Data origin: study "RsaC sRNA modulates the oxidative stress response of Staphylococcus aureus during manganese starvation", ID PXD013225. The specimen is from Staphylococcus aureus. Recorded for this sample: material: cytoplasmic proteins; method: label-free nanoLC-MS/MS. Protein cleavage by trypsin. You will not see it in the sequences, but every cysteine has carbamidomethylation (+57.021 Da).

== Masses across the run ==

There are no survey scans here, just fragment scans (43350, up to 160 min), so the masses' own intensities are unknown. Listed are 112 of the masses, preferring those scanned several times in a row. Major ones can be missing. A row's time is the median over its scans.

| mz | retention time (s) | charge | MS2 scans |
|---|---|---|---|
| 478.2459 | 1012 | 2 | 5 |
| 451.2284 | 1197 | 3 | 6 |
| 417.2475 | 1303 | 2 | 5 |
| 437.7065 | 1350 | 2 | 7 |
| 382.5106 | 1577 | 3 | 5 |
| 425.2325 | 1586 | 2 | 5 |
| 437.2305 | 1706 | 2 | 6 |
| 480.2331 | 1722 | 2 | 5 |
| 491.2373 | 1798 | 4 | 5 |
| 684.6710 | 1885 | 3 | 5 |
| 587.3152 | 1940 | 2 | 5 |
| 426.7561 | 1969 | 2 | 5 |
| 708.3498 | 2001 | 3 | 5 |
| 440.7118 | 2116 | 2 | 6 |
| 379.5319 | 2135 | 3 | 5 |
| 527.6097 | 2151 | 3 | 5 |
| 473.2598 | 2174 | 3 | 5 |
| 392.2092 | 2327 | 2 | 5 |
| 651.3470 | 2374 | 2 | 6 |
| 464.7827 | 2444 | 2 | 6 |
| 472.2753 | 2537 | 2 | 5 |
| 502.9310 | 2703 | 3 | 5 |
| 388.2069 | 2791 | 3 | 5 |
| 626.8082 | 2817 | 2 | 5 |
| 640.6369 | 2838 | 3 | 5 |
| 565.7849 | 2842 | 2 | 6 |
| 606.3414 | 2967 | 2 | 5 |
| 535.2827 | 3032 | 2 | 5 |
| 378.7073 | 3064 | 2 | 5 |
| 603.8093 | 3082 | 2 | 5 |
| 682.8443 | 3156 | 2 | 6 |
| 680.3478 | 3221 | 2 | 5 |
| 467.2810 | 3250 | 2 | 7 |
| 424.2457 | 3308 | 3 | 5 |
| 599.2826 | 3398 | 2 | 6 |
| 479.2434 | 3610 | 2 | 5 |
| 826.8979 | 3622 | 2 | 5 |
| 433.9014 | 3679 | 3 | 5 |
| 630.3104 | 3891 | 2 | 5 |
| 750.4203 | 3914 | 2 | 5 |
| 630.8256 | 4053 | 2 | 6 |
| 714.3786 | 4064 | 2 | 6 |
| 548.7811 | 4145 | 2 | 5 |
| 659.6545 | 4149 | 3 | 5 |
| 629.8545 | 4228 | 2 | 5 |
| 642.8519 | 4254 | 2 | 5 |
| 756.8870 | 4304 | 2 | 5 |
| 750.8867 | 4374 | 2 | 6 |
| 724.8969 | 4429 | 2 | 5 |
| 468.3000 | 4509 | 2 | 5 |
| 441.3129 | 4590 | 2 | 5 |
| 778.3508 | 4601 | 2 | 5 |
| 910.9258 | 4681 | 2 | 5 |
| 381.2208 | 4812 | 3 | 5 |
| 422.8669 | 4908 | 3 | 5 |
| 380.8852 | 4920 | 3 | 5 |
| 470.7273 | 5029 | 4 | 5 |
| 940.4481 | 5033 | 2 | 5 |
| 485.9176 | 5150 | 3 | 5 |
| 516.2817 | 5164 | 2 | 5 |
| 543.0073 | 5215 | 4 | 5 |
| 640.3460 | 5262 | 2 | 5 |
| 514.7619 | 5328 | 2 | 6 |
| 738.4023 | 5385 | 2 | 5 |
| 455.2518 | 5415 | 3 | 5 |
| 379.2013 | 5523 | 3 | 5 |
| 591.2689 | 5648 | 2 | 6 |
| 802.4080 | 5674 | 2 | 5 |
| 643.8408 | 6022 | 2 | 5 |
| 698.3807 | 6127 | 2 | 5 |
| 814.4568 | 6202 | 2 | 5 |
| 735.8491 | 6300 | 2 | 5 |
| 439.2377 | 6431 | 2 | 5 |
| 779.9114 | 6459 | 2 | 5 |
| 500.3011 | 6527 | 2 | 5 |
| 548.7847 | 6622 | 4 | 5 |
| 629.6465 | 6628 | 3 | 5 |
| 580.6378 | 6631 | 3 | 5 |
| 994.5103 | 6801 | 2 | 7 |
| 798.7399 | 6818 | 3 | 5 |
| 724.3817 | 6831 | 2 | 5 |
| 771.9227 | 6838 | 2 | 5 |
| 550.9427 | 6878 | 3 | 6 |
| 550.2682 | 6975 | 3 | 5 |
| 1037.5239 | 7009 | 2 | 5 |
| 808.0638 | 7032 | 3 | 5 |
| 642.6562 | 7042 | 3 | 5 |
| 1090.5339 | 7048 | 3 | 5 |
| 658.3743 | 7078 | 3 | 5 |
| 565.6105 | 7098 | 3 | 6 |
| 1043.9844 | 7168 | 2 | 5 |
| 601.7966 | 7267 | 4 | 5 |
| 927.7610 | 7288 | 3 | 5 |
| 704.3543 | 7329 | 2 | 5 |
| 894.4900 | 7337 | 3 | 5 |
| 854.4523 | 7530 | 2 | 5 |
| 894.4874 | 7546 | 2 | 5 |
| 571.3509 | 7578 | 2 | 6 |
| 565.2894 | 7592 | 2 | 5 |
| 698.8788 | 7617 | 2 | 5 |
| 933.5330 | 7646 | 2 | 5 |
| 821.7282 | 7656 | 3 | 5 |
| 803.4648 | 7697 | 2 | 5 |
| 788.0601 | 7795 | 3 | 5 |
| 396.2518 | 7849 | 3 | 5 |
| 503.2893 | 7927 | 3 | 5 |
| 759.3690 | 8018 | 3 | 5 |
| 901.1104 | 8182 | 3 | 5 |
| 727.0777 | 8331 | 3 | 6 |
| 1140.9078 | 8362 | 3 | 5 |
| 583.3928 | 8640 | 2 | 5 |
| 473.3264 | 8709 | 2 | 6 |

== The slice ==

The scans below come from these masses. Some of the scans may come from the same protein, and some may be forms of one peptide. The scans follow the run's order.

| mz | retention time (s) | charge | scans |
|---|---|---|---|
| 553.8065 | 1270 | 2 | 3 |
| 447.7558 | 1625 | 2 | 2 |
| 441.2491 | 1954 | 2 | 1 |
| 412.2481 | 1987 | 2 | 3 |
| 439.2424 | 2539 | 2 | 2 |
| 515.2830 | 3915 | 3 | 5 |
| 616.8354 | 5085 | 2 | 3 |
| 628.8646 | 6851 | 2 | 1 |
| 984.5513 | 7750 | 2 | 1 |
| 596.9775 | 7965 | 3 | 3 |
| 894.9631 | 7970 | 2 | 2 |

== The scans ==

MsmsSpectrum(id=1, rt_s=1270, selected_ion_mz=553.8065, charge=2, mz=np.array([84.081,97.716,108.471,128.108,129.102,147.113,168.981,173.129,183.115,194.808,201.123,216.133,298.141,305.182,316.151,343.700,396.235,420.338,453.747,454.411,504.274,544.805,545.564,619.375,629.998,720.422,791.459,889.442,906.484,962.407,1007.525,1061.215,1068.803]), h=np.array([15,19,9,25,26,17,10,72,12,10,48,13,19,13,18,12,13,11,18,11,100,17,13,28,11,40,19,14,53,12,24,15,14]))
Peak annotations: 84.081 imm K-NH3; 129.102 y1-H2O; 147.113 y1; 173.129 a2; 183.115 b2-H2O; 201.123 b2; 216.133 y2-H2O; 298.141 b3-H2O; 305.182 y3; 316.151 b3; 396.235 y8++; 453.747 y9++; 504.274 y10++; 544.805 precursor-H2O++; 619.375 y6; 720.422 y7; 791.459 y8; 906.484 y9; 1007.525 y10
Sequences that fit:
1. VTDATSKVASK (prob. 99%)
Source protein: Uncharacterized protein (ACR79_05830, A0A2C9TX52)

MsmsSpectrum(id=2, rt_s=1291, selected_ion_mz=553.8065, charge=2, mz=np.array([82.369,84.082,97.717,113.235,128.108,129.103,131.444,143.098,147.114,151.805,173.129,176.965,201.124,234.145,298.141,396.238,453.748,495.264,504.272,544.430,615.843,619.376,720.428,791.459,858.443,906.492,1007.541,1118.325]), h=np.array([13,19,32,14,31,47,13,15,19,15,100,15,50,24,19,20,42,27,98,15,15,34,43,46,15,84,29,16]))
The same precursor as scan 1 and at about the same time. Recurring here: that scan's y6, y7, y8, y8++, y9, y9++, y10 and y10++.
Peak annotations: 84.082 imm K-NH3; 129.103 y1-H2O; 147.114 y1; 173.129 a2; 201.124 b2; 234.145 y2; 298.141 b3-H2O; 396.238 y8++; 453.748 y9++; 495.264 y10-H2O++; 504.272 y10++; 619.376 y6; 720.428 y7; 791.459 y8; 906.492 y9; 1007.541 y10
Sequences that fit:
1. VTDATSKVASK (prob. 99%)
Source protein: Uncharacterized protein (ACR79_05830, A0A2C9TX52)

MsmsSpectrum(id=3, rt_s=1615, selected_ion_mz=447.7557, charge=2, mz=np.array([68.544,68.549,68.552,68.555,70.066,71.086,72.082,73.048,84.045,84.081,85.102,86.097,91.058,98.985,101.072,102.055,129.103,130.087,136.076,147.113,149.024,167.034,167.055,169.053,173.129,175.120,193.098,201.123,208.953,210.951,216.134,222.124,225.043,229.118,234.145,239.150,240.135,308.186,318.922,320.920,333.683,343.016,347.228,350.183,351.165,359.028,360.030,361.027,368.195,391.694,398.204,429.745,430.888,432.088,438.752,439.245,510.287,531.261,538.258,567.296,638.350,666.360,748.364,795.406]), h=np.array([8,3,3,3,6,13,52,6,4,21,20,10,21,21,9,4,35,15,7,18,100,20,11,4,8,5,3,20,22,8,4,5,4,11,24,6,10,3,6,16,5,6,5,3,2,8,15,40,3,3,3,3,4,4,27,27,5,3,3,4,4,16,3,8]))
Peak annotations: 84.045 imm Q-NH3; 84.081 imm K-NH3; 86.097 imm L/I; 101.072 a1; 129.103 y1-H2O; 130.087 y1-NH3; 136.076 imm Y; 147.113 y1; 216.134 y2-H2O; 234.145 y2; 239.150 b2-H2O; 240.135 b2-NH3; 347.228 y3; 368.195 b3-NH3; 438.752 precursor-H2O++; 439.245 precursor-NH3++; 510.287 y4; 531.261 b4-NH3; 638.350 y5
Sequences that fit:
1. QKQYISK (prob. 99%)
Source protein: Amidophosphoribosyltransferase (purF, P65831)

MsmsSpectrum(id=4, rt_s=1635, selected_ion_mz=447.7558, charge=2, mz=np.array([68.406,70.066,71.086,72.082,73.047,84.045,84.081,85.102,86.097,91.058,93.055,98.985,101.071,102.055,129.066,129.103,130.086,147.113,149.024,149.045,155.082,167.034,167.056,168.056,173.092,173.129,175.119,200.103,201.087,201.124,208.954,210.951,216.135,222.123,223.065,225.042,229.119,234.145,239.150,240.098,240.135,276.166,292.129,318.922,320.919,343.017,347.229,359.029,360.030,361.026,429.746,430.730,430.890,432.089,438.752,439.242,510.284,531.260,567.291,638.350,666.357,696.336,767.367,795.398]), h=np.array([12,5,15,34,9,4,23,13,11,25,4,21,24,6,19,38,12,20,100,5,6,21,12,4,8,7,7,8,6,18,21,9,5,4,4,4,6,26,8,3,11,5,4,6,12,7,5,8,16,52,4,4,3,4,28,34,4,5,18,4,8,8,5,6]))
The same precursor as scan 3 and at about the same time. Shared peaks include scan 3's y1, y2, y3 and y5.
Peak annotations: 84.045 imm Q-NH3; 84.081 imm K-NH3; 86.097 imm L/I; 101.071 a1; 129.103 y1-H2O; 130.086 y1-NH3; 147.113 y1; 216.135 y2-H2O; 234.145 y2; 239.150 b2-H2O; 240.135 b2-NH3; 347.229 y3; 438.752 precursor-H2O++; 439.242 precursor-NH3++; 531.260 b4-NH3; 638.350 y5
Sequences that fit:
1. QKQYISK (prob. 98%)
Source protein: Amidophosphoribosyltransferase (purF, P65831)
Probable second peptide in the scan: GAAEQYTR [z=2] - 129.066 b2; 175.119 y1; 200.103 b3; 276.166 y2; 567.291 y4; 696.336 y5; 767.367 y6

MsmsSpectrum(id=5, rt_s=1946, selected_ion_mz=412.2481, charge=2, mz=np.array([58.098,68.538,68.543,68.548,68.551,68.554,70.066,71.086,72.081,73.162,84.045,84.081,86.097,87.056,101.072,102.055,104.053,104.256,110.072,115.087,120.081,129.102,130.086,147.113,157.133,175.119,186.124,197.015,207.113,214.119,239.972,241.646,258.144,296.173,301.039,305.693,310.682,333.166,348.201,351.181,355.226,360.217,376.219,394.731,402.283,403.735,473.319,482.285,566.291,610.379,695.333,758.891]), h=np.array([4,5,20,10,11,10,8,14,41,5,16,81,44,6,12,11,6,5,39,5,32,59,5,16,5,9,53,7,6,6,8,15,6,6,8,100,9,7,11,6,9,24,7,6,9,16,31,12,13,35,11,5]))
Peak annotations: 72.081 imm V; 84.081 imm K-NH3; 87.056 a1; 110.072 imm H; 129.102 y1-H2O; 130.086 y1-NH3; 147.113 y1; 186.124 a2; 214.119 b2; 305.693 y5++; 333.166 b3-H2O; 351.181 b3; 355.226 y6++; 402.283 y3; 403.735 precursor-NH3++; 473.319 y4; 610.379 y5
Sequences that fit:
1. NVHAVRK (prob. 99%)
Source protein: Amidophosphoribosyltransferase (purF, P65831)

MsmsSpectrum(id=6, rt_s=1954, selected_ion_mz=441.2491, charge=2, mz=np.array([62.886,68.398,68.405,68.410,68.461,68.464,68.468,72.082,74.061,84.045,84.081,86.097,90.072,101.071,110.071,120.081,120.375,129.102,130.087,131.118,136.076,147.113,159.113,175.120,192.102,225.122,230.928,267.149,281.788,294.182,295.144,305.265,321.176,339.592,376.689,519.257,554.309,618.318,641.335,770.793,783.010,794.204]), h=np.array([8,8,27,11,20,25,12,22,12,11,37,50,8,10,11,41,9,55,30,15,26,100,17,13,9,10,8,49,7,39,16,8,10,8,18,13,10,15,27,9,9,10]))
Peak annotations: no assignments
Sequences that fit: not identified

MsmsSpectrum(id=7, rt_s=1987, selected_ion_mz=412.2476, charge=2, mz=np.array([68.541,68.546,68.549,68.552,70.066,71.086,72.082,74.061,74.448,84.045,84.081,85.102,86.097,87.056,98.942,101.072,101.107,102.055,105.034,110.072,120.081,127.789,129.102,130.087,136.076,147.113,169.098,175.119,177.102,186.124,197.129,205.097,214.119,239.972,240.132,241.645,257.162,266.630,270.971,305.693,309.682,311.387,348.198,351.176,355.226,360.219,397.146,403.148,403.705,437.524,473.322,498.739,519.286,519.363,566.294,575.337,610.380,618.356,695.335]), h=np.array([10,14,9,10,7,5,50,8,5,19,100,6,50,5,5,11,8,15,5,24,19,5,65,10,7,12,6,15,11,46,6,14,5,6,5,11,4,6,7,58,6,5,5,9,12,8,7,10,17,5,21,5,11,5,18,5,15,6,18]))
Same precursor as scan 5. Shared peaks include that scan's b2, b3, y1, y4, y5, y5++ and y6++.
Peak annotations: 72.082 imm V; 84.081 imm K-NH3; 87.056 a1; 101.107 imm K; 110.072 imm H; 129.102 y1-H2O; 130.087 y1-NH3; 147.113 y1; 186.124 a2; 214.119 b2; 305.693 y5++; 351.176 b3; 355.226 y6++; 473.322 y4; 610.380 y5
Sequences that fit:
1. NVHAVRK (prob. 90%)
Source protein: Amidophosphoribosyltransferase (purF, P65831)

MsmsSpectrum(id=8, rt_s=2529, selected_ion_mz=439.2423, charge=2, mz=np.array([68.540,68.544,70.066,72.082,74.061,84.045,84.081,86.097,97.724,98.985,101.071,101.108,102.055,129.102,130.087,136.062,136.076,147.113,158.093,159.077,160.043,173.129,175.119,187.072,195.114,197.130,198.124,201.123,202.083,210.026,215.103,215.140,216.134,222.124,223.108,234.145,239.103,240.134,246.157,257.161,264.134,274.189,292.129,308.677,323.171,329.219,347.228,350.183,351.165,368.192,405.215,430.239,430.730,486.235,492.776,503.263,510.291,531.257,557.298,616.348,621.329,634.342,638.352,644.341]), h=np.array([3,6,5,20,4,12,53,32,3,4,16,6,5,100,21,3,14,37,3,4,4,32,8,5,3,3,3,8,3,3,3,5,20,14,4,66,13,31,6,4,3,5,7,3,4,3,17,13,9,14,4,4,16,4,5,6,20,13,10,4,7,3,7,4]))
Relative to scan 3, the neutral mass is about 17.03 Da lighter. Recurring here: scan 3's y1, y2, y3, y4 and y5.
Peak annotations: 84.045 a1; 84.081 imm K-NH3; 86.097 imm L/I; 101.071 imm Q; 101.108 imm K; 129.102 y1-H2O; 130.087 y1-NH3; 136.076 imm Y; 147.113 y1; 173.129 int(IS-CO); 201.123 int(IS); 216.134 y2-H2O; 222.124 b2-H2O; 223.108 b2-NH3; 234.145 y2; 240.134 b2; 257.161 int(KQ); 264.134 int(QY-CO); 292.129 int(QY); 329.219 y3-H2O; 347.228 y3; 350.183 b3-H2O; 351.165 b3-NH3; 368.192 b3; 405.215 int(QYI); 430.239 precursor-H2O++; 430.730 precursor-NH3++; 503.263 a4; 510.291 y4; 531.257 b4; 616.348 a5; 621.329 y5-NH3; 638.352 y5; 644.341 b5
Sequences that fit:
1. [-17.0265]-QKQYISK (prob. 99%)
Source protein: Amidophosphoribosyltransferase (purF, P65831)

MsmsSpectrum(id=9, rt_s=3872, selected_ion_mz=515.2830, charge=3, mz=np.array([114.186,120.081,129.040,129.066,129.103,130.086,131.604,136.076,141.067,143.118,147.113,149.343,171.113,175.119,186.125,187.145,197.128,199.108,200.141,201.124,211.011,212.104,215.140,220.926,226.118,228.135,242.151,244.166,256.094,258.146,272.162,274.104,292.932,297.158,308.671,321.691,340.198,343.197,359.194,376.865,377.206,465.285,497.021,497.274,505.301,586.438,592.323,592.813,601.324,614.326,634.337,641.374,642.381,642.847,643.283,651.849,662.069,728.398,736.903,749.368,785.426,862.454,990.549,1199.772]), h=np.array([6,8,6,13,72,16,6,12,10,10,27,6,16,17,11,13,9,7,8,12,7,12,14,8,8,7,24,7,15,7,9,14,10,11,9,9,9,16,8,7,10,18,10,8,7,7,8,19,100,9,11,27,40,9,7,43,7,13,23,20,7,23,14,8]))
Peak annotations: 129.066 b2; 129.103 y1-H2O; 130.086 y1-NH3; 143.118 int(GL-CO); 147.113 y1; 171.113 int(GL); 187.145 int(LT-CO); 197.128 int(LT-H2O); 199.108 int(TP); 212.104 int(PN); 215.140 int(LT); 242.151 b3; 258.146 y2-H2O; 272.162 int(GLT); 308.671 y5-H2O++; 340.198 int(PNK); 343.197 b4; 359.194 y3-H2O; 377.206 y3; 505.301 y4; 592.323 y10-H2O++; 592.813 y10-NH3++; 601.324 y10++; 634.337 y5; 642.847 y11-H2O++; 651.849 y11++; 728.398 y13-NH3++; 736.903 y13++; 749.368 y6; 862.454 y7; 990.549 y8
Sequences that fit:
1. AGLTPNKLDEKTEK (prob. 99%)
Source protein: Uncharacterized protein (ACR79_05830, A0A2C9TX52)

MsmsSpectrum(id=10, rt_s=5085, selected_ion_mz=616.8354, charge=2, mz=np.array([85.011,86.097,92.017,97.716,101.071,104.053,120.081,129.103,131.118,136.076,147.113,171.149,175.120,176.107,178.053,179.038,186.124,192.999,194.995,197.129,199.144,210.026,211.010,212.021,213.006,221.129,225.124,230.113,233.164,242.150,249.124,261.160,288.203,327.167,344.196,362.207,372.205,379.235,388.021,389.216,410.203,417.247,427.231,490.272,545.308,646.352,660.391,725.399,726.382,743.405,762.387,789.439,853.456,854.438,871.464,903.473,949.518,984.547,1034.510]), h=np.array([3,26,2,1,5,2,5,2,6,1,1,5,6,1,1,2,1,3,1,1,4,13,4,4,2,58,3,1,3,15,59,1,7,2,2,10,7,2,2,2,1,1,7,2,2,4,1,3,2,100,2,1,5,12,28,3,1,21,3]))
Peak annotations: 86.097 imm L/I; 101.071 imm Q; 120.081 imm F; 175.120 y1; 221.129 a2; 230.113 int(TQ); 233.164 int(FI-CO); 242.150 int(IQ); 249.124 b2; 261.160 int(FI); 288.203 y2; 327.167 int(QPT); 344.196 b3-H2O; 362.207 b3; 372.205 y6++; 389.216 int(FIQ); 417.247 y3; 427.231 y7-H2O++; 490.272 b4; 545.308 y4; 646.352 y5; 725.399 y6-H2O; 726.382 y6-NH3; 743.405 y6; 853.456 y7-H2O; 854.438 y7-NH3; 871.464 y7; 984.547 y8
Sequences that fit:
1. TFIQPTQELR (prob. 99%)
Source protein: Amidophosphoribosyltransferase (purF, P65831)

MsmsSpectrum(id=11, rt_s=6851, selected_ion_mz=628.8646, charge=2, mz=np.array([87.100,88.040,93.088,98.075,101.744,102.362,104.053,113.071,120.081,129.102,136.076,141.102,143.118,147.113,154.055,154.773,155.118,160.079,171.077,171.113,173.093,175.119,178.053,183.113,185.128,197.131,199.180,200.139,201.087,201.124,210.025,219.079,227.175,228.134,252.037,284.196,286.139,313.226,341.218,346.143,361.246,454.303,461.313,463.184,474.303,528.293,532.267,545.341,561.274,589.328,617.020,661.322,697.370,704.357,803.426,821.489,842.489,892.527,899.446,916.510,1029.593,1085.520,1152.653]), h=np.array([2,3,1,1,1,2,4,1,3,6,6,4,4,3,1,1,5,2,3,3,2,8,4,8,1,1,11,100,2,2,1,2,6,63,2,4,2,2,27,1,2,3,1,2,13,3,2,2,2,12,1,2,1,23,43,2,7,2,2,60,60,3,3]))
Peak annotations: 88.040 imm D; 175.119 y1; 183.113 int(SI-H2O); 199.180 int(II-CO); 200.139 a2; 201.124 int(SI); 227.175 int(II); 228.134 b2; 313.226 a3; 341.218 b3; 454.303 b4; 474.303 y4; 589.328 y5; 704.357 y6; 803.426 y7; 916.510 y8; 1029.593 y9
Sequences that fit:
1. NIILVDDSIVR (prob. 99%)
Source protein: Amidophosphoribosyltransferase (purF, P65831)

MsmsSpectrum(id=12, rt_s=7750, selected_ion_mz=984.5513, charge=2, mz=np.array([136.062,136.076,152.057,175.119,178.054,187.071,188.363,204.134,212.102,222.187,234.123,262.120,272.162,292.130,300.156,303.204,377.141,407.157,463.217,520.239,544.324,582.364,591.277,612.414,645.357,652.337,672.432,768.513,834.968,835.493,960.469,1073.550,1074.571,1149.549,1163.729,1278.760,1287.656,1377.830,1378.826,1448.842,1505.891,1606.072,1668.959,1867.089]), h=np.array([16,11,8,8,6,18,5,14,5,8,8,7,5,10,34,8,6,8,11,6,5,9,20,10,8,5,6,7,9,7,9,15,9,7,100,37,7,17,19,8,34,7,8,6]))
Peak annotations: 136.076 imm Y; 187.071 b2; 204.134 y2; 212.102 int(PN); 272.162 a3; 292.130 int(YGA); 300.156 b3; 303.204 y3; 463.217 b4; 520.239 b5; 582.364 y11++; 591.277 b6; 612.414 y6; 768.513 y7; 834.968 y16++; 1163.729 y11; 1278.760 y12; 1377.830 y13; 1378.826 y13 M+1; 1448.842 y14; 1505.891 y15; 1668.959 y16
Sequences that fit:
1. DALYGAVDPNAIRPLVVGK (prob. 99%)
Source protein: Amidophosphoribosyltransferase (purF, P65831)

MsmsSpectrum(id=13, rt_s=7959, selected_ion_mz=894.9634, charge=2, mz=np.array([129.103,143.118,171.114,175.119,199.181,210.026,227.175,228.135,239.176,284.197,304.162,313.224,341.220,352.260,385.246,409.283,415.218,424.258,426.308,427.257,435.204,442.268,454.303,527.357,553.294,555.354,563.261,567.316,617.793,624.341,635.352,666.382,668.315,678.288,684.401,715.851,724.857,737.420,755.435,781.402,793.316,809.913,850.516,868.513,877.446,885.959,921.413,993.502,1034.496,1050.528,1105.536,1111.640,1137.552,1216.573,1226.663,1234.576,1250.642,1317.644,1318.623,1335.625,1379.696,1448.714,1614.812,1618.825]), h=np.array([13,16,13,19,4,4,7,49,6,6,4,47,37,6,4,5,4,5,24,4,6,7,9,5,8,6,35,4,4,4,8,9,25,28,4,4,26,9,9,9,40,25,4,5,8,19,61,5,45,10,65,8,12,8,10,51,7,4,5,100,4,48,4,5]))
Peak annotations: 143.118 a2; 171.114 b2; 175.119 y1; 199.181 int(LL-CO); 227.175 int(LL); 228.135 b3; 284.197 int(LGL); 304.162 y2; 313.224 a4; 341.220 b4; 385.246 int(GLLT); 415.218 int(LTEA); 426.308 a5; 435.204 y3; 442.268 int(EAIK); 454.303 b5; 527.357 a6; 555.354 b6; 563.261 y4; 617.793 y10++; 666.382 b7-H2O; 668.315 y11++; 678.288 y5; 684.401 b7; 715.851 y12-H2O++; 724.857 y12++; 737.420 b8-H2O; 755.435 b8; 781.402 y13++; 793.316 y6; 809.913 y14++; 868.513 b9; 885.959 precursor-H2O++; 921.413 y7; 1034.496 y8; 1105.536 y9; 1111.640 b11; 1216.573 y10-H2O; 1226.663 b12; 1234.576 y10; 1335.625 y11; 1448.714 y12; 1614.812 b15; 1618.825 y14
Sequences that fit:
1. GLGLLTEAIKDDQMER (prob. 99%)
Source protein: a variant or close relative of Amidophosphoribosyltransferase (purF, P65831)

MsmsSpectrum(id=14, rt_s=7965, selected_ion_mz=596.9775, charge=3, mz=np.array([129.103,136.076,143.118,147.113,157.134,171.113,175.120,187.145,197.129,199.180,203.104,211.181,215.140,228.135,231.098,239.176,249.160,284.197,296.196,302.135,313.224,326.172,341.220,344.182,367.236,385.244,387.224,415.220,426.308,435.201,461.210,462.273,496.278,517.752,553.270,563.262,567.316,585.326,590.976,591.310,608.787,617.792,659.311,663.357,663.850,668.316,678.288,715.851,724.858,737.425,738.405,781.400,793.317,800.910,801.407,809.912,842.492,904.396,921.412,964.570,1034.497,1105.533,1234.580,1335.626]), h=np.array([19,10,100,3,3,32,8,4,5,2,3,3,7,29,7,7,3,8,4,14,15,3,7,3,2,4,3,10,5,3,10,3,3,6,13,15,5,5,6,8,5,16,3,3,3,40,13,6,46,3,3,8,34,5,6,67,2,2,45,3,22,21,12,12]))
Same neutral mass as scan 13, at another charge and at about the same time. Shared peaks include that scan's y9, y10, y10++, y11, y11++, y12++, y13++ and y14++.
Peak annotations: 143.118 a2; 171.113 b2; 175.120 y1; 187.145 int(LT-CO); 197.129 int(LT-H2O); 203.104 int(TE-CO); 215.140 int(LT); 228.135 b3; 231.098 int(TE); 284.197 int(LGL); 302.135 int(TEA); 313.224 a4; 326.172 int(LTE-H2O); 341.220 b4; 344.182 int(LTE); 385.244 int(GLLT); 415.220 int(LTEA); 435.201 y3; 461.210 y7++; 517.752 y8++; 553.270 y9++; 563.262 y4; 590.976 precursor-H2O+++; 591.310 precursor-H2O+++ M+1; 608.787 y10-H2O++; 617.792 y10++; 659.311 y11-H2O++; 668.316 y11++; 678.288 y5; 715.851 y12-H2O++; 724.858 y12++; 737.425 b8-H2O; 781.400 y13++; 793.317 y6; 800.910 y14-H2O++; 801.407 y14-H2O++ M+1; 809.912 y14++; 921.412 y7; 1034.497 y8; 1105.533 y9; 1234.580 y10; 1335.626 y11
Sequences that fit:
1. GLGLLTEAIKDDQMER (prob. 99%)
Source protein: a variant or close relative of Amidophosphoribosyltransferase (purF, P65831)

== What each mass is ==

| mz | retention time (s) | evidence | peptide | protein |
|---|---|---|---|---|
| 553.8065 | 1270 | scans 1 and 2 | VTDATSKVASK | Uncharacterized protein (A0A2C9TX52) |
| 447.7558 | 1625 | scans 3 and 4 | QKQYISK | purF |
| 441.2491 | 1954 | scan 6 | unknown | - |
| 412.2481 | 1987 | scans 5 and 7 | NVHAVRK | purF |
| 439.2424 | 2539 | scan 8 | [-17.0265]-QKQYISK | purF |
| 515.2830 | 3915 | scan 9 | AGLTPNKLDEKTEK | Uncharacterized protein (A0A2C9TX52) |
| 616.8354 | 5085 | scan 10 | TFIQPTQELR | purF |
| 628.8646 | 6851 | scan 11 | NIILVDDSIVR | purF |
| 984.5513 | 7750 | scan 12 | DALYGAVDPNAIRPLVVGK | purF |
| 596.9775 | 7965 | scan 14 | GLGLLTEAIKDDQMER | a variant or close relative of purF |
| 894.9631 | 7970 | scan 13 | GLGLLTEAIKDDQMER | a variant or close relative of purF |

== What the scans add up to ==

- Scans 1, 2 and 9: 2 peptides of Uncharacterized protein (ACR79_05830, A0A2C9TX52). These scans cover residues 37-47 and 146-159 of its 227 residues.
- Scans 3, 4, 5, 7, 8, 10, 11, 12, 13 and 14: 6 peptides of Amidophosphoribosyltransferase (purF, P65831) or of its close relatives.